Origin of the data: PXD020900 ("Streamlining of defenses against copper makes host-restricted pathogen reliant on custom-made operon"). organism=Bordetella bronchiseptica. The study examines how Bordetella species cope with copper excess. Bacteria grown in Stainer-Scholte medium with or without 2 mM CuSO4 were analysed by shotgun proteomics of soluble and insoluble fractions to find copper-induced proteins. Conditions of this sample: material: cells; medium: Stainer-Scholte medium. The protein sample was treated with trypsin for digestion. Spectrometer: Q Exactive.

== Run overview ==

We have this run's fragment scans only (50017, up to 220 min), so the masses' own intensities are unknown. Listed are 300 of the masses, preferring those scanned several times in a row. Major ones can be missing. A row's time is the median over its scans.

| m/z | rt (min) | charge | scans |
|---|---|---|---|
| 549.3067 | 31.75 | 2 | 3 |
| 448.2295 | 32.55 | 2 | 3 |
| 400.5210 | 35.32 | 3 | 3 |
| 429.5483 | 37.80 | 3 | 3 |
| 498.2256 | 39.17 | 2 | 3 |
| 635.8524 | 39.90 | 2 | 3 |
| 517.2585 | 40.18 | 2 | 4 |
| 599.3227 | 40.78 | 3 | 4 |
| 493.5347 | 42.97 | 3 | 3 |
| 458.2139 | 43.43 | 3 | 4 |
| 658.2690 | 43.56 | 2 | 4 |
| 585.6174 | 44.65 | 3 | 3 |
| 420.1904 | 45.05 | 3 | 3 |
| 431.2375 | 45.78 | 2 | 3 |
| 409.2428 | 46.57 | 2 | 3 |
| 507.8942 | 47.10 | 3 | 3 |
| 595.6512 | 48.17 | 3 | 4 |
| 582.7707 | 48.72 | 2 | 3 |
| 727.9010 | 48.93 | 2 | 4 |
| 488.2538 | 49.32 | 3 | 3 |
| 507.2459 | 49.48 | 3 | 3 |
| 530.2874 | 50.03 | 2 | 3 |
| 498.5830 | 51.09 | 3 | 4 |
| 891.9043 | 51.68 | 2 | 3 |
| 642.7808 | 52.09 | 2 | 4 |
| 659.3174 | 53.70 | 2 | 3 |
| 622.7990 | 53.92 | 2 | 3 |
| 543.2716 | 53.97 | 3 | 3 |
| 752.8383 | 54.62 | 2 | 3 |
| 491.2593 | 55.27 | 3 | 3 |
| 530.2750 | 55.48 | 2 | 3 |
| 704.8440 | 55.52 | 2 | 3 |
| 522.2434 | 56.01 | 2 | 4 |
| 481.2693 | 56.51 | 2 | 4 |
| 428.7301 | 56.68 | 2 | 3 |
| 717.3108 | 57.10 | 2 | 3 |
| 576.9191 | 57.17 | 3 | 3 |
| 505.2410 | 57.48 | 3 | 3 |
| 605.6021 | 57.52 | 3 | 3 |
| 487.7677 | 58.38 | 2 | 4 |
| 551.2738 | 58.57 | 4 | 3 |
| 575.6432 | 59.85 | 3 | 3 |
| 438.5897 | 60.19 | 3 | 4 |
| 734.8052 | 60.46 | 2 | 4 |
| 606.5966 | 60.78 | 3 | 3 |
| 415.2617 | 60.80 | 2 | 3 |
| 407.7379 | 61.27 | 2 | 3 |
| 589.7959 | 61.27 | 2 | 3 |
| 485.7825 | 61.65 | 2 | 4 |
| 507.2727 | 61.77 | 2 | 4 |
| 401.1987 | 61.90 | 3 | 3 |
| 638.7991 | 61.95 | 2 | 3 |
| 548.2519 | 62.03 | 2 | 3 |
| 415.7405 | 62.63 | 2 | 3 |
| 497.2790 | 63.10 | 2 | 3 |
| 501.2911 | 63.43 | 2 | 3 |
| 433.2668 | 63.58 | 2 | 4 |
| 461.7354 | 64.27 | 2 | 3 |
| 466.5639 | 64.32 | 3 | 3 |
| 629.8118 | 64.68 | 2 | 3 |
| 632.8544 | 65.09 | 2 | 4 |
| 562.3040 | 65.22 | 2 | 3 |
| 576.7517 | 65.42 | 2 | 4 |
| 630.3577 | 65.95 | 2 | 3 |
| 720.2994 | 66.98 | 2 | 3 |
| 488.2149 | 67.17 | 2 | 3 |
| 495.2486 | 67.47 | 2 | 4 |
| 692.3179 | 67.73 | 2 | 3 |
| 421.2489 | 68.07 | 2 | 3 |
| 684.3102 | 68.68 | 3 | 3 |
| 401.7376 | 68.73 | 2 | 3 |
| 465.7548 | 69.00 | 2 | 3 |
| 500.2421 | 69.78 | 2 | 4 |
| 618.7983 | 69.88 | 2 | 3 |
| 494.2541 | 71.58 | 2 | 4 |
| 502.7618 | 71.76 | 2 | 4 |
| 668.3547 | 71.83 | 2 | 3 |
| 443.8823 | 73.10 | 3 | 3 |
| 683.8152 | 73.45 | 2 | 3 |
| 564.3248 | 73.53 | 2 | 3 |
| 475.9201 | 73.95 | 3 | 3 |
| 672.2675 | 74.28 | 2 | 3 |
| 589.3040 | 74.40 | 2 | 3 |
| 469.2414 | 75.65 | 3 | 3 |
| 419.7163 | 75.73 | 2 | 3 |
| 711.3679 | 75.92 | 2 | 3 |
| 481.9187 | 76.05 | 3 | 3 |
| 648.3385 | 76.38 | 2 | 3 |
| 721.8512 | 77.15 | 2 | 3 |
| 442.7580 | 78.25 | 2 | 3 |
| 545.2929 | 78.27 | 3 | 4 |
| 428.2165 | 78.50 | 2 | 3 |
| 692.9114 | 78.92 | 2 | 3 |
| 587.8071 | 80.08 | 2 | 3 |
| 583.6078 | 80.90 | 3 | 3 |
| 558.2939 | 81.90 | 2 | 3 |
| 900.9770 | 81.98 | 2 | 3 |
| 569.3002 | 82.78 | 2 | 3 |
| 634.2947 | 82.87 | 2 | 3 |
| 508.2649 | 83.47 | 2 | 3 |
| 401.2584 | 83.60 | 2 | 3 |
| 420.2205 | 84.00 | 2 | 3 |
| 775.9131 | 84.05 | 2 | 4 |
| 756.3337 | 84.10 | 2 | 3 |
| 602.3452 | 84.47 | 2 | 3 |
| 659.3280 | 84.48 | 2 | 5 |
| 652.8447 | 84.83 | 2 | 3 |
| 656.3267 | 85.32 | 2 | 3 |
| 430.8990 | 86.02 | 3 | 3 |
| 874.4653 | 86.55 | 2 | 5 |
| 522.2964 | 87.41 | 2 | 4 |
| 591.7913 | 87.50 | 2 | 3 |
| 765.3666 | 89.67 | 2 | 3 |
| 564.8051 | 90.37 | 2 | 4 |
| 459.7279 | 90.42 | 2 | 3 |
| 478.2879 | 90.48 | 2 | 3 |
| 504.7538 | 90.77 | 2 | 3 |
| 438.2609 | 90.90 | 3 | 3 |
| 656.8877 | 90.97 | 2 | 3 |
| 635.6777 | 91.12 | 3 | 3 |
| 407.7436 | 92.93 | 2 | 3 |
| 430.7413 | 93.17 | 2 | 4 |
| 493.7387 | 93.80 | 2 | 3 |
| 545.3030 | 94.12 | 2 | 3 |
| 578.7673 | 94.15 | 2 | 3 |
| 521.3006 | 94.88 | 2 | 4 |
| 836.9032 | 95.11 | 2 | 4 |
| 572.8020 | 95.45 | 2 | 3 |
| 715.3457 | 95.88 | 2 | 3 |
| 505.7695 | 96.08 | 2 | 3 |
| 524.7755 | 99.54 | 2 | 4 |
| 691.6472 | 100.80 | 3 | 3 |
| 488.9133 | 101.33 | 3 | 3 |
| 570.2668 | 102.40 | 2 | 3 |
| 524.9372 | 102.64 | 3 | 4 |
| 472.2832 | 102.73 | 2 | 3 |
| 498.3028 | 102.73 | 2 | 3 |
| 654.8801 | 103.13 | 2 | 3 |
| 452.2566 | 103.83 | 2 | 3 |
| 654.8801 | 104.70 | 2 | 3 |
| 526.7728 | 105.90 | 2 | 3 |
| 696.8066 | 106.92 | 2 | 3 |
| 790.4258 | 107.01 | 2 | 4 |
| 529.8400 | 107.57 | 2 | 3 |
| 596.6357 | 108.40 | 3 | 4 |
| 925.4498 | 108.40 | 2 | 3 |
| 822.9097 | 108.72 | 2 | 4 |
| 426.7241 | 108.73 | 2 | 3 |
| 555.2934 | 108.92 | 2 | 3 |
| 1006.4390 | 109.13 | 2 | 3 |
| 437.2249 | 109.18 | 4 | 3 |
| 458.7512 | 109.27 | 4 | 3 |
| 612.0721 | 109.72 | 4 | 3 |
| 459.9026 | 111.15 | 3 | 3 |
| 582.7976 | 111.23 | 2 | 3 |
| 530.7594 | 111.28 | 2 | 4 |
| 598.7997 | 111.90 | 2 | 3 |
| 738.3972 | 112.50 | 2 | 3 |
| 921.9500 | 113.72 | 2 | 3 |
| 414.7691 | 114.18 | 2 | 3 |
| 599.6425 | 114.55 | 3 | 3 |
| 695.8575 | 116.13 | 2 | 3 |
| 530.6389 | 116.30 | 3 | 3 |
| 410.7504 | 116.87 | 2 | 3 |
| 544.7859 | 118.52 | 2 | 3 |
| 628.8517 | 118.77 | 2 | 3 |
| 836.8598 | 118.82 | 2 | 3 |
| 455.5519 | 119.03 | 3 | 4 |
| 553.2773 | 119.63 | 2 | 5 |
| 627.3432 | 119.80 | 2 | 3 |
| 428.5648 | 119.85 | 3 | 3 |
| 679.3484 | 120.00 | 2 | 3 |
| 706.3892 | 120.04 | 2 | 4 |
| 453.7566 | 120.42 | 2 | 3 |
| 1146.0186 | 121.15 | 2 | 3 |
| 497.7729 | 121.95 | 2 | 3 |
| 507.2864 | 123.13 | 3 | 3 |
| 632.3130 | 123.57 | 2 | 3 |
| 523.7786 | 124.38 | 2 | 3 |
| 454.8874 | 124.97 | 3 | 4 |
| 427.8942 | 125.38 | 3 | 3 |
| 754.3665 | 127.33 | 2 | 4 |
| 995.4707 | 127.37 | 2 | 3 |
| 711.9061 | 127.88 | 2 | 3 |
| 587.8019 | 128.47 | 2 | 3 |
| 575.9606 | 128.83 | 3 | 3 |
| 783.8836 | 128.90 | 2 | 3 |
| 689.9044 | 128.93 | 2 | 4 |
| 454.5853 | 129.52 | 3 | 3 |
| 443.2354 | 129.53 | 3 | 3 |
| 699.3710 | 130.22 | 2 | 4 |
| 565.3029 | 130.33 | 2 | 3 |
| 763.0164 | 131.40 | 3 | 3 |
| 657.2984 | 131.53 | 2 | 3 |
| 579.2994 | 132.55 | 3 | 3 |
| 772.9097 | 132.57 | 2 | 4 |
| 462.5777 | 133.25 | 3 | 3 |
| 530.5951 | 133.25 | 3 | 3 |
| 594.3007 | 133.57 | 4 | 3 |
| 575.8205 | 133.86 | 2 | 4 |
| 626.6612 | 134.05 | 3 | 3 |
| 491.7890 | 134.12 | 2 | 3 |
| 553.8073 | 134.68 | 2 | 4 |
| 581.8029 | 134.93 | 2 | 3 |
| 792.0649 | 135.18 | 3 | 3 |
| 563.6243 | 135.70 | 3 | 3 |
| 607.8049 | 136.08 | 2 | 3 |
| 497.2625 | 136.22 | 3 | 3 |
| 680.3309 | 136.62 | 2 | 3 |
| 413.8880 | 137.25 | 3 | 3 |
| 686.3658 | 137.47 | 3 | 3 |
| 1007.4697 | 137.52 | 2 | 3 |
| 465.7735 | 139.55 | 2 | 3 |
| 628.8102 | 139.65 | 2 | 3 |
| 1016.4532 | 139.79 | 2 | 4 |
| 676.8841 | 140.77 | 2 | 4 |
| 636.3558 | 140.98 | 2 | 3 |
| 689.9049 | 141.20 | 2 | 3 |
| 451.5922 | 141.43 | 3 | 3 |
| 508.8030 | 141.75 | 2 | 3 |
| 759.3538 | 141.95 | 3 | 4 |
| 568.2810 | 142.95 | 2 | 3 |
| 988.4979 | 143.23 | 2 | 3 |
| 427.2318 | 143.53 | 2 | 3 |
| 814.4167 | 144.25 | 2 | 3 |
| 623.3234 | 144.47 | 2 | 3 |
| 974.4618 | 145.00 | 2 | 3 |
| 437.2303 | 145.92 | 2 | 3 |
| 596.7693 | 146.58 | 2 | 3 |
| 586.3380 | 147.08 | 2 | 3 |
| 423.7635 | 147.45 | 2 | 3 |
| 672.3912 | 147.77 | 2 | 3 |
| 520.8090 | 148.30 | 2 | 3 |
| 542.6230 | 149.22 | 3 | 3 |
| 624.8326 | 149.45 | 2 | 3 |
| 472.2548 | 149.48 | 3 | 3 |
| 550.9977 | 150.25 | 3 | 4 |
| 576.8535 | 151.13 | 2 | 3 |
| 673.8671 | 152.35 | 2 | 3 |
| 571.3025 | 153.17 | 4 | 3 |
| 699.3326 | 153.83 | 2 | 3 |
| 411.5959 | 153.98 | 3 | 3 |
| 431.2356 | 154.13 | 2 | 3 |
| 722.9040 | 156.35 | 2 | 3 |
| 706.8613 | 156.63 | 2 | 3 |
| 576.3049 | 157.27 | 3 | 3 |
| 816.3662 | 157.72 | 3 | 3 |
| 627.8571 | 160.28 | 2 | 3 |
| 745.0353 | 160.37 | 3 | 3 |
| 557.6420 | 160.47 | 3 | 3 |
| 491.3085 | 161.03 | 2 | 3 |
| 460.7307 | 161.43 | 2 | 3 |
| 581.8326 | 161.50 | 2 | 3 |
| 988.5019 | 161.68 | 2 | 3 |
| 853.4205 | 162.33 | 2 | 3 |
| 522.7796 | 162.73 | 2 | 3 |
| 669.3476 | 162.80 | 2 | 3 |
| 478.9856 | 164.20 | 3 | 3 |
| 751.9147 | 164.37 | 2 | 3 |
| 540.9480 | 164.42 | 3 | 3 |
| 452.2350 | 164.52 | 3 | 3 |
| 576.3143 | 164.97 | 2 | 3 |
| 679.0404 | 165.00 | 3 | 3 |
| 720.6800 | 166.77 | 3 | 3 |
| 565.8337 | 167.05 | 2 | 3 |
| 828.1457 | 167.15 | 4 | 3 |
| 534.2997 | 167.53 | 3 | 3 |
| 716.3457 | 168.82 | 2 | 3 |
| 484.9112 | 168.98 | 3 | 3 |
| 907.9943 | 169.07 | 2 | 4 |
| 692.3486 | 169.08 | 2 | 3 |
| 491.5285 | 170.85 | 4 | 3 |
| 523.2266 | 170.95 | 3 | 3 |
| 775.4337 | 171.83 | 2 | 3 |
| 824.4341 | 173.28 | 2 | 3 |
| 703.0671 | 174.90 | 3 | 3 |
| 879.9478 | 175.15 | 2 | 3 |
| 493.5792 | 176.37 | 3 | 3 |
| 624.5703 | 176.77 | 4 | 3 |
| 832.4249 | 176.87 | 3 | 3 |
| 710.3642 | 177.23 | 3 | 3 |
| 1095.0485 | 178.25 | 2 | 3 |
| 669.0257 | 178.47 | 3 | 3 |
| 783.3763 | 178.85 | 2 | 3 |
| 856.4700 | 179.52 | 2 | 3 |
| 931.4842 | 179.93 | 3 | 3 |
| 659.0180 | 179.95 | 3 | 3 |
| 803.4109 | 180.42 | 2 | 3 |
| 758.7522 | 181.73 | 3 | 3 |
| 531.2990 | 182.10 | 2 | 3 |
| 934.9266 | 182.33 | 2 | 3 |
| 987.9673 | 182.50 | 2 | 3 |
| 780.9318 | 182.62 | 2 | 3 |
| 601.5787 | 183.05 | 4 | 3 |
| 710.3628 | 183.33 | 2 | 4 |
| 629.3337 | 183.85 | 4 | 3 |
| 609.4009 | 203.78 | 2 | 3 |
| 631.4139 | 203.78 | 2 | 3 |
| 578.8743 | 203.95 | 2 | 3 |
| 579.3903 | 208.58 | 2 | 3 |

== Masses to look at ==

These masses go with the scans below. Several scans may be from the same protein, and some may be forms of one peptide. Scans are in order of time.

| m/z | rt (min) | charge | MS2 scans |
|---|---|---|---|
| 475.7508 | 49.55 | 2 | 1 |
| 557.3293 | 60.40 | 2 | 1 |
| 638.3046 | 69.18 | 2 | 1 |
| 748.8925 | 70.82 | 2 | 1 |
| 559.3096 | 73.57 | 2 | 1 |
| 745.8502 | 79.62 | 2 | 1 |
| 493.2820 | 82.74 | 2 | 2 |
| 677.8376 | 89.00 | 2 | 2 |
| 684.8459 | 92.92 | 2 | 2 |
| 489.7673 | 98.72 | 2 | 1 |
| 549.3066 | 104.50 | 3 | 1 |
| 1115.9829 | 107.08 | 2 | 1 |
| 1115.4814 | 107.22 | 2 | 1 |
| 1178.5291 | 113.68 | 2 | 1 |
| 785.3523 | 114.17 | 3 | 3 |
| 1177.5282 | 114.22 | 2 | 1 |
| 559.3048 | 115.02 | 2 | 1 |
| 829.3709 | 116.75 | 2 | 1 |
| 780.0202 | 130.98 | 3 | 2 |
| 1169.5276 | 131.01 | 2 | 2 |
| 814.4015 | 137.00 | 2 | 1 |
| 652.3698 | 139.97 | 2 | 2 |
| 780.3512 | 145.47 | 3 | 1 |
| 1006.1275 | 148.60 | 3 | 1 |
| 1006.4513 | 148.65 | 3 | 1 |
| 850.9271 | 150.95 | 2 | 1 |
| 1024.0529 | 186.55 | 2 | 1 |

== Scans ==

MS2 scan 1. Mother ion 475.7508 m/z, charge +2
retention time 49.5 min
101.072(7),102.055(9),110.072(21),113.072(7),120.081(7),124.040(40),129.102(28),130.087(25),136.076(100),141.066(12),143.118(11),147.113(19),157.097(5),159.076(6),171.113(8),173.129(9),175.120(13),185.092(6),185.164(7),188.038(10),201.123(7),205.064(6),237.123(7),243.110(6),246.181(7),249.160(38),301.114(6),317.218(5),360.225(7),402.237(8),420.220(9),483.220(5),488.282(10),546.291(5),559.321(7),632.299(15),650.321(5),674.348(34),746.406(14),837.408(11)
Labelled peaks:
147.113  y1
246.181  y2
360.225  y3
488.282  y5
674.348  y7
837.408  y8
129.102  y1-18
130.087  y1-17
249.160  a2
243.110  internal-GAN
102.055  imm(E)
136.076  imm(Y)
Peptide: LYGEGANVK
Certainty: 99%
Source protein: ABC transporter, substrate-binding protein, family 7 (L490_2820, A0ABR4RCW3)

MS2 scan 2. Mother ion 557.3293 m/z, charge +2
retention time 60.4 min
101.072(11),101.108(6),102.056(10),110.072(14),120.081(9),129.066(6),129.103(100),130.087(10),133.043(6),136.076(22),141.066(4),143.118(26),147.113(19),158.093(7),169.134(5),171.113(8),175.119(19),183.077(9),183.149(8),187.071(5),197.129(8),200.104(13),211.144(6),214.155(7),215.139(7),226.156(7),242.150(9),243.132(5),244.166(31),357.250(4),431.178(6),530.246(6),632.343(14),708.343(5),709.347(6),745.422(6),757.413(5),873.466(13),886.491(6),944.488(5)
Labelled peaks:
147.113  y1
244.166  y2
357.250  y3
886.491  y8
757.413  b7
129.103  y1-18
130.087  y1-17
226.156  y2-18
211.144  b2-17
101.108  a1
102.056  imm(E)
Peptide: KVTEEAVLPK
Certainty: 90%
Source protein: ABC transporter, substrate-binding protein, family 7 (L490_2820, A0ABR4RCW3)

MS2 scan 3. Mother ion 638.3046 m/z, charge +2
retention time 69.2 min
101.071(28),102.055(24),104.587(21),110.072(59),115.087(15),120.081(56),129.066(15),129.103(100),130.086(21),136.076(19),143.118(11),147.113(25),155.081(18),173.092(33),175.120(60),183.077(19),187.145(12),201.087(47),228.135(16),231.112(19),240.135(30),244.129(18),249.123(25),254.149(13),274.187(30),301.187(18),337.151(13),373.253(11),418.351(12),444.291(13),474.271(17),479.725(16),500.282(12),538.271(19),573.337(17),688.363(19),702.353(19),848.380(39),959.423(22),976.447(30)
Labelled peaks:
175.120  y1
274.187  y2
373.253  y3
444.291  y4
573.337  y5
688.363  y6
848.380  y7
976.447  y8
538.271  y9^2
201.087  b2
959.423  y8-17
479.725  y8-18^2
183.077  b2-18
102.055  a1
173.092  a2
101.071  imm(Q)
Peptide: EAVQC[Carbamidomethyl]DEAVVR
Certainty: 99%
Source protein: RNA polymerase sigma-54 factor (rpoN_2, A0ABR4REU3)

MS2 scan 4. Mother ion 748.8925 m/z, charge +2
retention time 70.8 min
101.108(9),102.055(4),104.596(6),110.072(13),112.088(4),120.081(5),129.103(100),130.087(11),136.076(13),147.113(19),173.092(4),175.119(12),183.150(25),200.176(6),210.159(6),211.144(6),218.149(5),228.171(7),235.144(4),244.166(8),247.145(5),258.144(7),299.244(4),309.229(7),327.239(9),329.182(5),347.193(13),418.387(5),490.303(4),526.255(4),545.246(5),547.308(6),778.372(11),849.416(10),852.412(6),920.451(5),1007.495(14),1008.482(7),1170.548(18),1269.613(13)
Labelled peaks:
147.113  y1
347.193  y3
547.308  y5
778.372  y7
849.416  y8
920.451  y9
1007.495  y10
1170.548  y11
1269.613  y12
228.171  b2
327.239  b3
490.303  b4
129.103  y1-18
130.087  y1-17
258.144  y2-18
329.182  y3-18
210.159  b2-18
211.144  b2-17
309.229  b3-18
101.108  a1
200.176  a2
299.244  a3
102.055  imm(E)
136.076  imm(Y)
Peptide: KVVYSAAGC[Propionamide]SIAEK
Certainty: 70%
Source protein: 3-beta hydroxysteroid dehydrogenase/isomerase family protein (L490_4997, A0ABR4RFC8), if the peptide is right

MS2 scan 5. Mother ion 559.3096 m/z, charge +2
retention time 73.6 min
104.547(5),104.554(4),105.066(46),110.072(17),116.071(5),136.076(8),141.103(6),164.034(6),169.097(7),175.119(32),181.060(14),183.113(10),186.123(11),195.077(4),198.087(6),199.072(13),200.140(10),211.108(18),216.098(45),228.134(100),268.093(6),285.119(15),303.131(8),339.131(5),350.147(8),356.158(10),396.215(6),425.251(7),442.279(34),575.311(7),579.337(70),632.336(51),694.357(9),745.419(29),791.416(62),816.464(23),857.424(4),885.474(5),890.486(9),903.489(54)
Labelled peaks:
175.119  y1
442.279  y4
579.337  y5
694.357  y6
791.416  y7
396.215  y7^2
890.486  y8
228.134  b2
425.251  y4-17
211.108  b2-17
200.140  a2
141.103  internal-PA-28
169.097  internal-PA
350.147  internal-PDH
110.072  imm(H)
Peptide: INVPDHPAVR
Certainty: 99%
Source protein: 3-beta hydroxysteroid dehydrogenase/isomerase family protein (L490_4997, A0ABR4RFC8)
Probable co-eluting peptide: SQSALGSAIER [z=2] - b2 216.098, b3 303.131, y5 575.311, y6 632.336, y7 745.419, y8 816.464, y9 903.489

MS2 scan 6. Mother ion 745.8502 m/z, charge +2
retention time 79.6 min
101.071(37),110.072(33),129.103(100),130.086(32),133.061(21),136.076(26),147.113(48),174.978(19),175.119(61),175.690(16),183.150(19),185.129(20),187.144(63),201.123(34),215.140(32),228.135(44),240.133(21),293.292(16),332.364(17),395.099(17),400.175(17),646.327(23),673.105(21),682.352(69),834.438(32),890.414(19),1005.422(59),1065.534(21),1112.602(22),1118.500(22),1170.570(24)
Labelled peaks: none made
Peptide: unidentified

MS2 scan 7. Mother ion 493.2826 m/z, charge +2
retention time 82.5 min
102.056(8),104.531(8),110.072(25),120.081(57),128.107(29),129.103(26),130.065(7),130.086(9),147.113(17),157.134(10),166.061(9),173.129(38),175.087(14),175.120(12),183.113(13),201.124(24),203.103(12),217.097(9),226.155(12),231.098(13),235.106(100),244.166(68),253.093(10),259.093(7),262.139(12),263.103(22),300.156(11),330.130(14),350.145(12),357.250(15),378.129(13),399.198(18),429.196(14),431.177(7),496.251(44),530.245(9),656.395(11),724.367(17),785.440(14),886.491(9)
Against scan 2, the neutral mass is about 128.09 Da lighter. Recurring here: scan 2's y1, y2, y3 and y8.
Labelled peaks:
147.113  y1
244.166  y2
357.250  y3
656.395  y6
785.440  y7
886.491  y8
201.124  b2
530.245  b5
129.103  y1-18
130.086  y1-17
226.155  y2-18
183.113  b2-18
173.129  a2
300.156  internal-EAV
330.130  internal-EEA
429.196  internal-EEAV
431.177  internal-TEEA
102.056  imm(E)
Peptide: VTEEAVLPK
Certainty: 99%
Source protein: ABC transporter, substrate-binding protein, family 7 (L490_2820, A0ABR4RCW3)
Probable co-eluting peptide: DFDLPHDK [z=2] - y2 262.139, b2 263.103, b3 378.129, y3 399.198, y4 496.251, y6 724.367

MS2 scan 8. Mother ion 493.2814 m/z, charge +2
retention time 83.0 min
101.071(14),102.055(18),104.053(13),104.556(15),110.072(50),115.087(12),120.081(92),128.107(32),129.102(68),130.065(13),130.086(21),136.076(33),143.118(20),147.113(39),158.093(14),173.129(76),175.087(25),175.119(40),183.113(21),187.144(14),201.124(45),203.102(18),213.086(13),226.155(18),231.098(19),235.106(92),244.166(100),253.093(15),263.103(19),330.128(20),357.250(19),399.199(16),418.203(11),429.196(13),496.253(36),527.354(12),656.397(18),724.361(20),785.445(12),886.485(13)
Same precursor as scan 7. Recurring here: scan 7's b2, y1, y2, y3, y6, y7 and y8.
Labelled peaks:
147.113  y1
244.166  y2
357.250  y3
527.354  y5
656.397  y6
785.445  y7
886.485  y8
201.124  b2
129.102  y1-18
130.086  y1-17
226.155  y2-18
183.113  b2-18
173.129  a2
330.128  internal-EEA
429.196  internal-EEAV
102.055  imm(E)
Peptide: VTEEAVLPK
Certainty: 99%
Source protein: ABC transporter, substrate-binding protein, family 7 (L490_2820, A0ABR4RCW3)

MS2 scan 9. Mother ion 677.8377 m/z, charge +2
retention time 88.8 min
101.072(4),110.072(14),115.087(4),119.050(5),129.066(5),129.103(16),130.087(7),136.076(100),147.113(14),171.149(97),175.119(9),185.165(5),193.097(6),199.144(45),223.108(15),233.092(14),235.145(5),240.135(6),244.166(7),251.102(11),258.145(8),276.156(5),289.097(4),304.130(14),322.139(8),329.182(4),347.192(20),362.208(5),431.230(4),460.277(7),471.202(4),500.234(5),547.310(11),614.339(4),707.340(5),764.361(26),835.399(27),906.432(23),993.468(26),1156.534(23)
Labelled peaks:
147.113  y1
276.156  y2
347.192  y3
460.277  y4
547.310  y5
707.340  y6
764.361  y7
835.399  y8
906.432  y9
993.468  y10
1156.534  y11
199.144  b2
362.208  b3
129.103  y1-18
130.087  y1-17
258.145  y2-18
329.182  y3-18
431.230  b4-18
171.149  a2
101.072  internal-AG-28
129.066  internal-AG
223.108  internal-YS-28
233.092  internal-YS-18
251.102  internal-YS
289.097  internal-AGC[Carbamidomethyl]
304.130  internal-YSA-18
322.139  internal-YSA
136.076  imm(Y)
Peptide: VVYSAAGC[Carbamidomethyl]SIAEK
Certainty: 99%
Source protein: 3-beta hydroxysteroid dehydrogenase/isomerase family protein (L490_4997, A0ABR4RFC8)

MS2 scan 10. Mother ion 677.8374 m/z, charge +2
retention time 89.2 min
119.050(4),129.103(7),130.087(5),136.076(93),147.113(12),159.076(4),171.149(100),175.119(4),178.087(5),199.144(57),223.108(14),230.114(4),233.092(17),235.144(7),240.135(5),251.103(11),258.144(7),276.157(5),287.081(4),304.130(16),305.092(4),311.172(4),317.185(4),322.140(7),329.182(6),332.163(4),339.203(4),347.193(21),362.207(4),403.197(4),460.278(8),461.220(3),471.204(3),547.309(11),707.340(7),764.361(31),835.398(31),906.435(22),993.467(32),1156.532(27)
The same precursor as scan 9. The peaks in common include that scan's y4, y5, y6, y7, y8, y9, y10 and y11.
Labelled peaks:
147.113  y1
276.157  y2
347.193  y3
460.278  y4
547.309  y5
707.340  y6
764.361  y7
835.398  y8
906.435  y9
993.467  y10
1156.532  y11
199.144  b2
362.207  b3
129.103  y1-18
130.087  y1-17
258.144  y2-18
329.182  y3-18
171.149  a2
159.076  internal-SA
223.108  internal-YS-28
230.114  internal-SAA
233.092  internal-YS-18
251.103  internal-YS
287.081  internal-GC[Carbamidomethyl]S-18
304.130  internal-YSA-18
305.092  internal-GC[Carbamidomethyl]S
322.140  internal-YSA
136.076  imm(Y)
Peptide: VVYSAAGC[Carbamidomethyl]SIAEK
Certainty: 99%
Source protein: 3-beta hydroxysteroid dehydrogenase/isomerase family protein (L490_4997, A0ABR4RFC8)

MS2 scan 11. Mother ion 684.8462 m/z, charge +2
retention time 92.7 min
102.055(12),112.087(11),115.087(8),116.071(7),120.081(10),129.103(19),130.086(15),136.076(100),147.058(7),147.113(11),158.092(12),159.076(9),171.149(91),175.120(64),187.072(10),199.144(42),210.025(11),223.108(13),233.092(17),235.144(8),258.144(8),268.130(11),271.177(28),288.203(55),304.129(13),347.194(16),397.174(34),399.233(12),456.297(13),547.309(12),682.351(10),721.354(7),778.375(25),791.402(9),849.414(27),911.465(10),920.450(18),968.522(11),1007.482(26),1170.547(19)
Against scan 9, this peptide measures about 14.02 Da heavier. Shared peaks include that scan's b2, y1, y3 and y5. Moved by the same mass: that scan's y6 to 721.354, y7 to 778.375, y8 to 849.414, y9 to 920.450, y10 to 1007.482.
Labelled peaks:
147.113  y1
347.194  y3
547.309  y5
721.354  y6
778.375  y7
849.414  y8
920.450  y9
1007.482  y10
1170.547  y11
199.144  b2
129.103  y1-18
130.086  y1-17
258.144  y2-18
171.149  a2
159.076  internal-SA
102.055  imm(E)
136.076  imm(Y)
Peptide: VVYSAAGC[Propionamide]SIAEK
Certainty: 90%
Source protein: 3-beta hydroxysteroid dehydrogenase/isomerase family protein (L490_4997, A0ABR4RFC8)

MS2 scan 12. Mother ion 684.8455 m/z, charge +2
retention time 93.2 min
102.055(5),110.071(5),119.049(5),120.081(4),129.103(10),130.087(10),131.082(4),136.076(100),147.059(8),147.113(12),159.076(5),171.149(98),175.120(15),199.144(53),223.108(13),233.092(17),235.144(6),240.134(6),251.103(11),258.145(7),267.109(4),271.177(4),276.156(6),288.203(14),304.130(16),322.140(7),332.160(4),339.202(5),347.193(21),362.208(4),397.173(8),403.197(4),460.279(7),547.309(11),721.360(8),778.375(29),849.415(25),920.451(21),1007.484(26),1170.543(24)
Same precursor as scan 11. Shared peaks include that scan's y3, y5, y6, y7, y8, y9, y10 and y11.
Labelled peaks:
147.113  y1
276.156  y2
347.193  y3
460.279  y4
547.309  y5
721.360  y6
778.375  y7
849.415  y8
920.451  y9
1007.484  y10
1170.543  y11
199.144  b2
362.208  b3
129.103  y1-18
130.087  y1-17
258.145  y2-18
171.149  a2
131.082  internal-SA-28
159.076  internal-SA
223.108  internal-YS-28
233.092  internal-YS-18
251.103  internal-YS
304.130  internal-YSA-18
322.140  internal-YSA
102.055  imm(E)
136.076  imm(Y)
Peptide: VVYSAAGC[Propionamide]SIAEK
Certainty: 90%
Source protein: 3-beta hydroxysteroid dehydrogenase/isomerase family protein (L490_4997, A0ABR4RFC8)

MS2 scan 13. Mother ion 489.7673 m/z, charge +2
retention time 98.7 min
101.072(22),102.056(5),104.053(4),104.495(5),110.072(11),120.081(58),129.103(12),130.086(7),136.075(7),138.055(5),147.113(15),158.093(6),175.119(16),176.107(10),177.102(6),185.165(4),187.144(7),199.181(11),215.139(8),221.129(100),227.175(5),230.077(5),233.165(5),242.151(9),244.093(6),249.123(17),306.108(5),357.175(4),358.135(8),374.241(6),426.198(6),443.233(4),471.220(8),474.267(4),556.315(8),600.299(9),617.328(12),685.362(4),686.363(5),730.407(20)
Labelled peaks:
147.113  y1
374.241  y3
617.328  y5
730.407  y6
249.123  b2
129.103  y1-18
130.086  y1-17
600.299  y5-17
221.129  a2
230.077  internal-DN
242.151  internal-LQ
244.093  internal-QD
357.175  internal-LQD
358.135  internal-QDN
471.220  internal-LQDN
101.072  imm(Q)
120.081  imm(F)
Peptide: TFLQDNIK
Certainty: 99%
Source protein: ABC transporter, substrate-binding protein, family 7 (L490_2820, A0ABR4RCW3)

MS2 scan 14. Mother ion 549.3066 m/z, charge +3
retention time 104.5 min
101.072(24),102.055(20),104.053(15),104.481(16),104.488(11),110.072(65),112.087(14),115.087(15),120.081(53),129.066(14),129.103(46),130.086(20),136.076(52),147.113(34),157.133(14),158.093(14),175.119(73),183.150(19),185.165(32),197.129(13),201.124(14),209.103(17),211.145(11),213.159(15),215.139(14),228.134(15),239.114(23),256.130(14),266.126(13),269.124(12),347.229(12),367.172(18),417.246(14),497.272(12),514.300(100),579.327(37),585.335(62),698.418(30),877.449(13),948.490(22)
Labelled peaks:
175.119  y1
417.246  y3
514.300  y4
585.335  y5
698.418  y6
213.159  b2
579.327  b5
877.449  b9
948.490  b10
158.093  y1-17
497.272  y4-17
185.165  a2
129.066  internal-GA
183.150  internal-PL-28
201.124  internal-VT
211.145  internal-PL
239.114  internal-TH
266.126  internal-HQ
367.172  internal-THQ
101.072  imm(Q)
102.055  imm(E)
110.072  imm(H)
112.087  imm(R-17)
Peptide: LVTHQPGSGALAPLER
Certainty: 99%
Source protein: Methyltransferase domain protein (L490_1041, A0ABR4RB03)

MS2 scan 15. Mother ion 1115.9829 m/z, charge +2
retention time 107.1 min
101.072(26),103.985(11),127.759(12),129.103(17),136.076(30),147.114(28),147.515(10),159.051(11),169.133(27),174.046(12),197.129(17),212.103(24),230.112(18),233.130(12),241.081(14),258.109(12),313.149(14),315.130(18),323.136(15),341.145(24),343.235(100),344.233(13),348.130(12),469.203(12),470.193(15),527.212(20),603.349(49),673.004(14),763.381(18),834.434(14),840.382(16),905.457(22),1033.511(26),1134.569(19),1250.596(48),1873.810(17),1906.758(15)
Labelled peaks:
147.114  y1
343.235  y3
603.349  y5
763.381  y6
834.434  y7
905.457  y8
1033.511  y10
1134.569  y11
230.112  b2
129.103  y1-18
212.103  b2-18
341.145  b3-17
469.203  b4-18
470.193  b4-17
527.212  b5-17
101.072  a1
169.133  internal-PV-28
197.129  internal-PV
258.109  internal-QE
315.130  internal-QEG
136.076  imm(Y)
Peptide: QTQEGYDC[Carbamidomethyl]NTGAAAC[Carbamidomethyl]PYPVK at M+1
Certainty: 90%
Source protein: ABC transporter, substrate-binding protein, family 7 (L490_2820, A0ABR4RCW3)

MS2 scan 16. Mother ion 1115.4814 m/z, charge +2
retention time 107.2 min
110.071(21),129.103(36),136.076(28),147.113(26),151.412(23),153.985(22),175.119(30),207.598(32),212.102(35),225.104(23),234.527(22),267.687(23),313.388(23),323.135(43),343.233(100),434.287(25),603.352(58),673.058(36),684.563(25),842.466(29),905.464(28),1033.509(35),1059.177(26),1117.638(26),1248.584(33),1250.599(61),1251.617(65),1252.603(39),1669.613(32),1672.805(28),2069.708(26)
Labelled peaks:
147.113  y1
343.233  y3
603.352  y5
905.464  y8
1033.509  y10
1248.584  y12
129.103  y1-18
212.102  b2-18
136.076  imm(Y)
Peptide: QTQEGYDC[Carbamidomethyl]NTGAAAC[Carbamidomethyl]PYPVK
Certainty: 90%
Source protein: ABC transporter, substrate-binding protein, family 7 (L490_2820, A0ABR4RCW3)

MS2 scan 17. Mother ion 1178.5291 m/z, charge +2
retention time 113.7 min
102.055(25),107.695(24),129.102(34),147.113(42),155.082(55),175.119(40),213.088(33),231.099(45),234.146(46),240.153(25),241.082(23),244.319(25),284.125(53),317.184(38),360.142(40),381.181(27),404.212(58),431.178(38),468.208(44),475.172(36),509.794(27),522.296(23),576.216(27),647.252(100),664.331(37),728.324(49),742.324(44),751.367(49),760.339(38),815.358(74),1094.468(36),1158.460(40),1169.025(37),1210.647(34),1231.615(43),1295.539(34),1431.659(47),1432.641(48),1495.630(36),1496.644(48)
Labelled peaks:
147.113  y1
234.146  y2
381.181  y3
468.208  y4
728.324  y6
815.358  y7
1158.460  y10
1295.539  y11
1495.630  y13
431.178  b4
647.252  b6
760.339  b7
129.102  y1-18
317.184  y3-64
404.212  y4-64
664.331  y6-64
751.367  y7-64
1094.468  y10-64
1431.659  y13-64
155.082  b2-18
284.125  b3-18
742.324  b7-18
1169.025  precursor-17^2
213.088  internal-TE-18
231.099  internal-TE
360.142  internal-TEE
102.055  imm(E)
1496.644  y13+i
Peptide: ATEETDIVSLHNNDSPYSM[Oxidation]SK at M+2
Certainty: 99%
Source protein: 3-beta hydroxysteroid dehydrogenase/isomerase family protein (L490_4997, A0ABR4RFC8)

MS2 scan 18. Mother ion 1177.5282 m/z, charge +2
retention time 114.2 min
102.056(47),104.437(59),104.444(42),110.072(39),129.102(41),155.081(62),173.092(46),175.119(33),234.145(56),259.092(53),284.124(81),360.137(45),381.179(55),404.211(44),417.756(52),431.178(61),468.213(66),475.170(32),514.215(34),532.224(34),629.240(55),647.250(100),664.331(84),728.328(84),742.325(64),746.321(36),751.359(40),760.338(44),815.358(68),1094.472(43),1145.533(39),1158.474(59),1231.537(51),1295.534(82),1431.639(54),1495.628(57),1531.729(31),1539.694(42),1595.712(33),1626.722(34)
Labelled peaks:
234.145  y2
381.179  y3
468.213  y4
728.328  y6
815.358  y7
1158.474  y10
1295.534  y11
173.092  b2
431.178  b4
532.224  b5
647.250  b6
760.338  b7
1539.694  b14
1626.722  b15
129.102  y1-18
404.211  y4-64
664.331  y6-64
751.359  y7-64
1094.472  y10-64
1231.537  y11-64
155.081  b2-18
284.124  b3-18
514.215  b5-18
629.240  b6-18
742.325  b7-18
1145.533  precursor-64^2
259.092  internal-EE
360.137  internal-TEE
475.170  internal-EETD
102.056  imm(E)
110.072  imm(H)
Peptide: ATEETDIVSLHNNDSPYSM[Oxidation]SK
Certainty: 99%
Source protein: 3-beta hydroxysteroid dehydrogenase/isomerase family protein (L490_4997, A0ABR4RFC8)

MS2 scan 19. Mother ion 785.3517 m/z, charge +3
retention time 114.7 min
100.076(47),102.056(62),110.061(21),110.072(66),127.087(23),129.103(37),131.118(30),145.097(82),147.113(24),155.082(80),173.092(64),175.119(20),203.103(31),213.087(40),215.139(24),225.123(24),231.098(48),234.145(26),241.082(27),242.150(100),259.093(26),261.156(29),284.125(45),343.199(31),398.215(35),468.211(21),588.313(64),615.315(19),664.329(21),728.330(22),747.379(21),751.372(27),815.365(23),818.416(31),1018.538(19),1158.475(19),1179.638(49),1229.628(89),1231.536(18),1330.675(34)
The same neutral mass as scan 18, at another charge and at about the same time. The peaks in common include scan 18's b2, y2, y4, y6, y7 and y10.
Labelled peaks:
147.113  y1
234.145  y2
468.211  y4
728.330  y6
815.365  y7
1158.475  y10
173.092  b2
129.103  y1-18
664.329  y6-64
1231.536  y11-64
155.082  b2-18
284.125  b3-18
145.097  a2
102.056  imm(E)
110.072  imm(H)
Peptide: ATEETDIVSLHNNDSPYSM[Oxidation]SK
Certainty: 90%
Source protein: 3-beta hydroxysteroid dehydrogenase/isomerase family protein (L490_4997, A0ABR4RFC8)

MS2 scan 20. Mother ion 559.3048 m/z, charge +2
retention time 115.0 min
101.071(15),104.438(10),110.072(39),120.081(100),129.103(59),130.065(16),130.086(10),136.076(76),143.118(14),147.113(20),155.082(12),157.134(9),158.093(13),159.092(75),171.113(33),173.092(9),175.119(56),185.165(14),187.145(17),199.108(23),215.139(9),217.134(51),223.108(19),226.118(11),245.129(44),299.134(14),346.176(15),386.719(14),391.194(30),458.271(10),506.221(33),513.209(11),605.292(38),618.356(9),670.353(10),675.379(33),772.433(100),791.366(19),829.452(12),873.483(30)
Labelled peaks:
175.119  y1
618.356  y6
675.379  y7
772.433  y8
386.719  y8^2
873.483  y9
245.129  b2
346.176  b3
158.093  y1-17
217.134  a2
155.082  internal-PG
171.113  internal-PT-28
173.092  internal-AT
199.108  internal-PT
226.118  internal-PGA
120.081  imm(F)
Peptide: FPTPGATSLAR
Certainty: 99%
Source protein: N-acetyltransferase YedL (L490_4999, A0ABR4RFX3)

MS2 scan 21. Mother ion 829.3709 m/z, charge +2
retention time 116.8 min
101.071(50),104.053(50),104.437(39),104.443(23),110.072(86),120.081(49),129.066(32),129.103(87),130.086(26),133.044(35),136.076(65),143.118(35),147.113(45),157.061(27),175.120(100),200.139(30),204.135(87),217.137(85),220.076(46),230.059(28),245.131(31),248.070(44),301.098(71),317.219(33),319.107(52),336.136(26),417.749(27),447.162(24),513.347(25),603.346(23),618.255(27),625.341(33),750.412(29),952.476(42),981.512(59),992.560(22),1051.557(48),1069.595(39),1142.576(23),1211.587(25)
Labelled peaks:
147.113  y1
204.135  y2
317.219  y3
603.346  y6
750.412  y7
952.476  y9
248.070  b2
319.107  b3
447.162  b4
129.103  y1-18
130.086  y1-17
230.059  b2-18
301.098  b3-18
133.044  a1
220.076  a2
101.071  imm(Q)
120.081  imm(F)
Peptide: C[Carbamidomethyl]SAQC[Carbamidomethyl]VSDFNATIGK
Certainty: 99%
Source protein: ABC transporter, substrate-binding protein, family 7 (L490_2820, A0ABR4RCW3)

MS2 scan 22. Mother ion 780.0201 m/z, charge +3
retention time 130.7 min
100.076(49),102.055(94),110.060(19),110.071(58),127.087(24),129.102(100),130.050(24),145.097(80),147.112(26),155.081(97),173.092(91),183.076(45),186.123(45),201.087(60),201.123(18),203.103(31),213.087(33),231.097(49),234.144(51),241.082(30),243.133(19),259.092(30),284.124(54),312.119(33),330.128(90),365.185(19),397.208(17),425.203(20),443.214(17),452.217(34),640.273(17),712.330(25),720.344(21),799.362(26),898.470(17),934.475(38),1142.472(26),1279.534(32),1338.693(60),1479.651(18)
Against scan 19, the neutral mass is about 15.99 Da lighter. Recurring here: that scan's b2, y1 and y2. Moved by the same mass: scan 19's y4 to 452.217, y6 to 712.330, y7 to 799.362, y10 to 1142.472.
Labelled peaks:
147.112  y1
234.144  y2
365.185  y3
452.217  y4
712.330  y6
799.362  y7
1142.472  y10
1279.534  y11
640.273  y11^2
1479.651  y13
173.092  b2
129.102  y1-18
155.081  b2-18
284.124  b3-18
145.097  a2
201.123  internal-SL
203.103  internal-TE-28
213.087  internal-TE-18
231.097  internal-TE
241.082  internal-EE-18
259.092  internal-EE
102.055  imm(E)
110.071  imm(H)
Peptide: ATEETDIVSLHNNDSPYSMSK
Certainty: 99%
Source protein: 3-beta hydroxysteroid dehydrogenase/isomerase family protein (L490_4997, A0ABR4RFC8)
Probable co-eluting peptide: EAEIVAEAGKPGHITIATNMAGR [z=3] - b2 201.087, b3 330.128, b4 443.214, y7 720.344, y9 934.475, y13 1338.693

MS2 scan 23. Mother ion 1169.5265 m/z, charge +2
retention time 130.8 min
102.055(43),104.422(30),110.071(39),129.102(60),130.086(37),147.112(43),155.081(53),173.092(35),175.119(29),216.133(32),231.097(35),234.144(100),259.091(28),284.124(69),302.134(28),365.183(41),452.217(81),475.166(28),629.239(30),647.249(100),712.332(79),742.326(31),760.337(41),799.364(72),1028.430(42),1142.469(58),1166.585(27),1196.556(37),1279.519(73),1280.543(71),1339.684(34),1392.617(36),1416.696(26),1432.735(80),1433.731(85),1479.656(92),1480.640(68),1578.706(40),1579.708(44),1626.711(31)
Same neutral mass as scan 22, in a different charge state and at about the same time. The peaks in common include that scan's y2, y3, y4, y6, y7, y10, y11 and y13.
Labelled peaks:
147.112  y1
234.144  y2
365.183  y3
452.217  y4
712.332  y6
799.364  y7
1028.430  y9
1142.469  y10
1279.519  y11
1392.617  y12
1479.656  y13
1578.706  y14
173.092  b2
302.134  b3
647.249  b6
760.337  b7
1196.556  b11
1626.711  b15
129.102  y1-18
130.086  y1-17
216.133  y2-18
155.081  b2-18
284.124  b3-18
629.239  b6-18
742.326  b7-18
231.097  internal-TE
259.091  internal-EE
475.166  internal-EETD
102.055  imm(E)
110.071  imm(H)
1579.708  y14+i
Peptide: ATEETDIVSLHNNDSPYSMSK
Certainty: 99%
Source protein: 3-beta hydroxysteroid dehydrogenase/isomerase family protein (L490_4997, A0ABR4RFC8)

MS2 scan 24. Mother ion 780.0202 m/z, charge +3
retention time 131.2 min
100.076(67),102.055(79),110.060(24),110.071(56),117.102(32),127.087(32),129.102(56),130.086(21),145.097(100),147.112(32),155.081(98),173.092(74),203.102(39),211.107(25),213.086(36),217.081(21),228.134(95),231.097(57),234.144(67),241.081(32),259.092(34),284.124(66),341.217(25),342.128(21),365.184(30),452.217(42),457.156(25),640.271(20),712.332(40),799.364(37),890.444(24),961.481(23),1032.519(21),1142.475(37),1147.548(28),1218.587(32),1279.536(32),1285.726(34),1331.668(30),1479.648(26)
Same precursor as scan 22. The peaks in common include that scan's y3, y4, y6, y7, y10, y11, y11^2 and y13.
Labelled peaks:
147.112  y1
234.144  y2
365.184  y3
452.217  y4
712.332  y6
799.364  y7
1142.475  y10
1279.536  y11
640.271  y11^2
1479.648  y13
173.092  b2
129.102  y1-18
130.086  y1-17
155.081  b2-18
284.124  b3-18
145.097  a2
203.102  internal-TE-28
213.086  internal-TE-18
217.081  internal-TD
231.097  internal-TE
241.081  internal-EE-18
259.092  internal-EE
102.055  imm(E)
110.071  imm(H)
Peptide: ATEETDIVSLHNNDSPYSMSK
Certainty: 99%
Source protein: 3-beta hydroxysteroid dehydrogenase/isomerase family protein (L490_4997, A0ABR4RFC8)

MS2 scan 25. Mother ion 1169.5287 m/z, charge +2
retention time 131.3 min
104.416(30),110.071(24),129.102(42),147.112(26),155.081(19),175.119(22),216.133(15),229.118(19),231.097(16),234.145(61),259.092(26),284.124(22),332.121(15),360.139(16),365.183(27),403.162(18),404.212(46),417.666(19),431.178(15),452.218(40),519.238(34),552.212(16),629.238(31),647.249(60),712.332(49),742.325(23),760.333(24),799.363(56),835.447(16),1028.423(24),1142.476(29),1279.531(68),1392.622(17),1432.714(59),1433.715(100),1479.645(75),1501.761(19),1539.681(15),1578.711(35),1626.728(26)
The same neutral mass as scan 24, in a different charge state and at about the same time. The peaks in common include scan 24's y2, y3, y4, y6, y7, y10, y11 and y13.
Labelled peaks:
147.112  y1
234.145  y2
365.183  y3
452.218  y4
712.332  y6
799.363  y7
1028.423  y9
1142.476  y10
1279.531  y11
1392.622  y12
1479.645  y13
1578.711  y14
431.178  b4
647.249  b6
760.333  b7
1539.681  b14
1626.728  b15
129.102  y1-18
216.133  y2-18
155.081  b2-18
284.124  b3-18
629.238  b6-18
742.325  b7-18
229.118  internal-DI
231.097  internal-TE
259.092  internal-EE
360.139  internal-TEE
110.071  imm(H)
Peptide: ATEETDIVSLHNNDSPYSMSK
Certainty: 99%
Source protein: 3-beta hydroxysteroid dehydrogenase/isomerase family protein (L490_4997, A0ABR4RFC8)

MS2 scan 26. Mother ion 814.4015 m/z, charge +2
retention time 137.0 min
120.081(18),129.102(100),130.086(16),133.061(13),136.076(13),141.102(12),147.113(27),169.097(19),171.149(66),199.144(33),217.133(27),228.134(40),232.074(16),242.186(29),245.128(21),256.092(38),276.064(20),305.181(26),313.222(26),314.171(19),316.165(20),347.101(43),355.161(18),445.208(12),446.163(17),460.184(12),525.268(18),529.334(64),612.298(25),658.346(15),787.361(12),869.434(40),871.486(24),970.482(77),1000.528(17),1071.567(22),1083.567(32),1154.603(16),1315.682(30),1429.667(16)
Labelled peaks:
147.113  y1
305.181  y3
525.268  y5
612.298  y6
869.434  y9
970.482  y10
1083.567  y11
1154.603  y12
1429.667  y14
199.144  b2
314.171  b3
129.102  y1-18
130.086  y1-17
171.149  a2
347.101  internal-DC[Carbamidomethyl]A
460.184  internal-DC[Carbamidomethyl]AI
136.076  imm(Y)
Peptide: VVDC[Carbamidomethyl]AITGSLSGYSAK
Certainty: 99%
Source protein: ABC transporter, substrate-binding protein, family 7 (L490_2820, A0ABR4RCW3)
Probable co-eluting peptide: LKAPFAEGGEVPATLK [z=2] - b2 242.186, b3 313.222, y5 529.334, y9 871.486, y10 1000.528, y11 1071.567, y13 1315.682

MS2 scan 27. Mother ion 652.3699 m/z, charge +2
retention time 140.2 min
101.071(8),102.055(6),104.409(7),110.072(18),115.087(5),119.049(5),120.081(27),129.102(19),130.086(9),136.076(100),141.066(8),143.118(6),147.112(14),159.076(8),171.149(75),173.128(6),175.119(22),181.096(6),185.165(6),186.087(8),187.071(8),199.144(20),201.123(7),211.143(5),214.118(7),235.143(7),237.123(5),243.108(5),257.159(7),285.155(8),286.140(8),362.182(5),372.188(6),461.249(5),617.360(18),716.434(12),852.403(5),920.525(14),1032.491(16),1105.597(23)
Labelled peaks:
147.112  y1
617.360  y6
716.434  y7
920.525  y9
1105.597  y12
199.144  b2
129.102  y1-18
130.086  y1-17
171.149  a2
186.087  internal-GGA
214.118  internal-VGG
243.108  internal-GGAG
285.155  internal-VGGA
372.188  internal-GSNL
120.081  imm(F)
Peptide: VVGGAGFVGSNLVK
Certainty: 90%
Source protein: 3-beta hydroxysteroid dehydrogenase/isomerase family protein (L490_4997, A0ABR4RFC8)

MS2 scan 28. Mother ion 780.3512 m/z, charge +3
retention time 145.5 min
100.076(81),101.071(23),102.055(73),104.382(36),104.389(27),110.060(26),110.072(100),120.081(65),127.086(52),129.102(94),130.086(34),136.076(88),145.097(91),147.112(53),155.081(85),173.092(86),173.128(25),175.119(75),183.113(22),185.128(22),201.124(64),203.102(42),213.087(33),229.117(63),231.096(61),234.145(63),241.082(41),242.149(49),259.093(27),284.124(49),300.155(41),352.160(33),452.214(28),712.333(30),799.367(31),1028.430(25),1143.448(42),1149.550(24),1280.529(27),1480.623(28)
Against scan 25, this peptide measures about 0.99 Da heavier. Shared peaks include that scan's y1, y2, y4, y6, y7 and y9. Moved by the same mass: scan 25's y10 to 1143.448, y11 to 1280.529, y13 to 1480.623.
Labelled peaks:
147.112  y1
234.145  y2
452.214  y4
712.333  y6
799.367  y7
1028.430  y9
1143.448  y10
1280.529  y11
1480.623  y13
173.092  b2
129.102  y1-18
130.086  y1-17
155.081  b2-18
284.124  b3-18
145.097  a2
173.128  internal-SL-28
183.113  internal-SL-18
201.124  internal-SL
203.102  internal-TE-28
213.087  internal-TE-18
229.117  internal-DI
231.096  internal-TE
241.082  internal-EE-18
259.093  internal-EE
102.055  imm(E)
110.072  imm(H)
136.076  imm(Y)
Peptide: ATEETDIVSLHN[Deamidated]NDSPYSMSK
Certainty: 95%
Source protein: 3-beta hydroxysteroid dehydrogenase/isomerase family protein (L490_4997, A0ABR4RFC8)

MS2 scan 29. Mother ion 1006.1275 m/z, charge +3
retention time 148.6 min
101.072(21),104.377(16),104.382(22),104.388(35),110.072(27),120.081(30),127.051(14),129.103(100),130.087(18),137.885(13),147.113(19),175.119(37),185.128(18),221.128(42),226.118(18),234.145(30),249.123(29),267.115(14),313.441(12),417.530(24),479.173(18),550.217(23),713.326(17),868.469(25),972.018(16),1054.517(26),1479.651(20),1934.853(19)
Labelled peaks:
147.113  y1
234.145  y2
1479.651  y13
249.123  b2
479.173  b4
550.217  b5
129.103  y1-18
130.087  y1-17
221.128  a2
110.072  imm(H)
120.081  imm(F)
Peptide: TFDDAKATEETDIVSLHNNDSPYSMSK at M+1
Certainty: 60%
Source protein: 3-beta hydroxysteroid dehydrogenase/isomerase family protein (L490_4997, A0ABR4RFC8), if the peptide is right

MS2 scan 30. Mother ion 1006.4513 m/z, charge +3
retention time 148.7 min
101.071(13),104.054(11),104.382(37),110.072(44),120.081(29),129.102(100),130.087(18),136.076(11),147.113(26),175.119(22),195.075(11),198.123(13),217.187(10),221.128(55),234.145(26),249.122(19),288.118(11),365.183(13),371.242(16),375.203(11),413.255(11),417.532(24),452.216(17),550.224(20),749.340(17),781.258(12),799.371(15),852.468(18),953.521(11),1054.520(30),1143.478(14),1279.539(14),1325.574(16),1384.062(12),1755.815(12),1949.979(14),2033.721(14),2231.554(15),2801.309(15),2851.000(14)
Labelled peaks:
147.113  y1
234.145  y2
365.183  y3
452.216  y4
799.371  y7
1143.478  y10
249.122  b2
550.224  b5
749.340  b7
129.102  y1-18
130.087  y1-17
221.128  a2
104.054  imm(M)
110.072  imm(H)
120.081  imm(F)
136.076  imm(Y)
Peptide: TFDDAKATEETDIVSLHN[Deamidated]NDSPYSMSK at M+1
Certainty: 35%
Also possible: TFDDAKATEETDIVSLHNNDSPYSMSK at M+2, probability 30%; TFDDAKATEETDIVSLHNN[Deamidated]DSPYSMSK at M+1, probability 25%
Source protein: 3-beta hydroxysteroid dehydrogenase/isomerase family protein (L490_4997, A0ABR4RFC8)

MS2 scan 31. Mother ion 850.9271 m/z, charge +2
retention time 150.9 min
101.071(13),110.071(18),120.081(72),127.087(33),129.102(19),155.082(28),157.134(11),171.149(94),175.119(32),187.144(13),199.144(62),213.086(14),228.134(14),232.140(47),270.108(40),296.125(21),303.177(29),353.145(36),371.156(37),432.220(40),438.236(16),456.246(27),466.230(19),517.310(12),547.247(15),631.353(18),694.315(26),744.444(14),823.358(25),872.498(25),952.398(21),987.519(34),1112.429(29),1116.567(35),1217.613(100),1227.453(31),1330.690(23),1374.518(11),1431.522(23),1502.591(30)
Labelled peaks: none made
Peptide: no reliable match
Some peaks fit a peptide that may have been co-isolated: VVAGFDC[Carbamidomethyl]EEFDAEGR [z=2] - y1 175.119, b2 199.144, y2 232.140, y4 432.220, y5 547.247, y6 694.315, y7 823.358, y8 952.398, y9 1112.429, y10 1227.453, y11 1374.518, y13 1502.591

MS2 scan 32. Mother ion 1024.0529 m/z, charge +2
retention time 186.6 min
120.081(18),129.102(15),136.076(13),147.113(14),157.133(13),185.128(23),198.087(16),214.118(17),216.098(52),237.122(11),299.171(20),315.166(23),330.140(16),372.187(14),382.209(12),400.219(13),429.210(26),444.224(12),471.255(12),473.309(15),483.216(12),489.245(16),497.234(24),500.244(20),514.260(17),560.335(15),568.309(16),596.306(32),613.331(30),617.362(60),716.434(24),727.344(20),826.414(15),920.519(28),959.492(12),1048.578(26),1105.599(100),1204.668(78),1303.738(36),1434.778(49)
Relative to scan 27, the neutral mass is about 743.37 Da heavier. Shared peaks include scan 27's y1, y6, y7, y9 and y12.
Labelled peaks:
147.113  y1
473.309  y4
560.335  y5
617.362  y6
716.434  y7
920.519  y9
1048.578  y11
1105.599  y12
1204.668  y13
1303.738  y14
1434.778  y15
185.128  b2
299.171  b3
400.219  b4
514.260  b5
613.331  b6
129.102  y1-18
382.209  b4-18
497.234  b5-17
596.306  b6-17
727.344  b7-17
826.414  b8-17
157.133  a2
198.087  internal-NT-18
214.118  internal-NV
216.098  internal-NT
315.166  internal-TNV
330.140  internal-NTN
372.187  internal-GSNL
429.210  internal-NTNV
444.224  internal-NVMV
120.081  imm(F)
Peptide: LANTNVMVVGGAGFVGSNLVK
Certainty: 99%
Source protein: 3-beta hydroxysteroid dehydrogenase/isomerase family protein (L490_4997, A0ABR4RFC8)

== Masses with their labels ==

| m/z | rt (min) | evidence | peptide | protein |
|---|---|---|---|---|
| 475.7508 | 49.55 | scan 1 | LYGEGANVK | ABC transporter, substrate-binding protein, family 7 (A0ABR4RCW3) |
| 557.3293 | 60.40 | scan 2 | KVTEEAVLPK | ABC transporter, substrate-binding protein, family 7 (A0ABR4RCW3) |
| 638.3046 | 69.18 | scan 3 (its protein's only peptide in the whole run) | EAVQC[Carbamidomethyl]DEAVVR | RNA polymerase sigma-54 factor (A0ABR4REU3) (rests on one peptide) |
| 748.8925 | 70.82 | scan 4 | KVVYSAAGC[Propionamide]SIAEK (uncertain) | 3-beta hydroxysteroid dehydrogenase/isomerase family protein (A0ABR4RFC8), if the peptide is right |
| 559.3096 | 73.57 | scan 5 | INVPDHPAVR | 3-beta hydroxysteroid dehydrogenase/isomerase family protein (A0ABR4RFC8) |
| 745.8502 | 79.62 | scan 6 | unassigned | - |
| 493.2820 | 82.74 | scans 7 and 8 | VTEEAVLPK | ABC transporter, substrate-binding protein, family 7 (A0ABR4RCW3) |
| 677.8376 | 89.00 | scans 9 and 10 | VVYSAAGC[Carbamidomethyl]SIAEK | 3-beta hydroxysteroid dehydrogenase/isomerase family protein (A0ABR4RFC8) |
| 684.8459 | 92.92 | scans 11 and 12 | VVYSAAGC[Propionamide]SIAEK | 3-beta hydroxysteroid dehydrogenase/isomerase family protein (A0ABR4RFC8) |
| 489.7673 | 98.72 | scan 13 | TFLQDNIK | ABC transporter, substrate-binding protein, family 7 (A0ABR4RCW3) |
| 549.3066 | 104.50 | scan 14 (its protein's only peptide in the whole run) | LVTHQPGSGALAPLER | Methyltransferase domain protein (A0ABR4RB03) (rests on one peptide) |
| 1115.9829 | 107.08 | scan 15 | QTQEGYDC[Carbamidomethyl]NTGAAAC[Carbamidomethyl]PYPVK at M+1 | ABC transporter, substrate-binding protein, family 7 (A0ABR4RCW3) |
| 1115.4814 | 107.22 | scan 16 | QTQEGYDC[Carbamidomethyl]NTGAAAC[Carbamidomethyl]PYPVK | ABC transporter, substrate-binding protein, family 7 (A0ABR4RCW3) |
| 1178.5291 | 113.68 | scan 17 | ATEETDIVSLHNNDSPYSM[Oxidation]SK at M+2 | 3-beta hydroxysteroid dehydrogenase/isomerase family protein (A0ABR4RFC8) |
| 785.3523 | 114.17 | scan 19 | ATEETDIVSLHNNDSPYSM[Oxidation]SK | 3-beta hydroxysteroid dehydrogenase/isomerase family protein (A0ABR4RFC8) |
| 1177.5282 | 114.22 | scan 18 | ATEETDIVSLHNNDSPYSM[Oxidation]SK | 3-beta hydroxysteroid dehydrogenase/isomerase family protein (A0ABR4RFC8) |
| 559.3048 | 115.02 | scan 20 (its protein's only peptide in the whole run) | FPTPGATSLAR | N-acetyltransferase YedL (A0ABR4RFX3) (rests on one peptide) |
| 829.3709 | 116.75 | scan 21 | C[Carbamidomethyl]SAQC[Carbamidomethyl]VSDFNATIGK | ABC transporter, substrate-binding protein, family 7 (A0ABR4RCW3) |
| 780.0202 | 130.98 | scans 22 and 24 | ATEETDIVSLHNNDSPYSMSK | 3-beta hydroxysteroid dehydrogenase/isomerase family protein (A0ABR4RFC8) |
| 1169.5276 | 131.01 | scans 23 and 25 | ATEETDIVSLHNNDSPYSMSK | 3-beta hydroxysteroid dehydrogenase/isomerase family protein (A0ABR4RFC8) |
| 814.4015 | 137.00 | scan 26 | VVDC[Carbamidomethyl]AITGSLSGYSAK | ABC transporter, substrate-binding protein, family 7 (A0ABR4RCW3) |
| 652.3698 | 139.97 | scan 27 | VVGGAGFVGSNLVK | 3-beta hydroxysteroid dehydrogenase/isomerase family protein (A0ABR4RFC8) |
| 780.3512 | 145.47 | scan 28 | ATEETDIVSLHN[Deamidated]NDSPYSMSK | 3-beta hydroxysteroid dehydrogenase/isomerase family protein (A0ABR4RFC8) |
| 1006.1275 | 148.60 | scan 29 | TFDDAKATEETDIVSLHNNDSPYSMSK at M+1 (uncertain) | 3-beta hydroxysteroid dehydrogenase/isomerase family protein (A0ABR4RFC8), if the peptide is right |
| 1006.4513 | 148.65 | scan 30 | TFDDAKATEETDIVSLHN[Deamidated]NDSPYSMSK at M+1 (uncertain) | 3-beta hydroxysteroid dehydrogenase/isomerase family protein (A0ABR4RFC8) |
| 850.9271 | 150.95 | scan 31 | unassigned | - |
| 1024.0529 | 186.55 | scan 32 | LANTNVMVVGGAGFVGSNLVK | 3-beta hydroxysteroid dehydrogenase/isomerase family protein (A0ABR4RFC8) |

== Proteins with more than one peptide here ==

- Scans 1, 2, 7, 8, 13, 15, 16, 21 and 26: 7 peptides of ABC transporter, substrate-binding protein, family 7 (L490_2820, A0ABR4RCW3). These scans cover residues 134-142, 205-220, 256-263, 276-295, 313-322 and 327-341 of its 349 residues.
- Scans 5, 9, 10, 11, 12, 17, 18, 19, 22, 23, 24, 25, 27, 28, 30 and 32: 6 peptides of 3-beta hydroxysteroid dehydrogenase/isomerase family protein (L490_4997, A0ABR4RFC8). These scans cover residues 6-26, 48-57 and 122-161 of its 353 residues. Scans 4 and 29 may belong here too.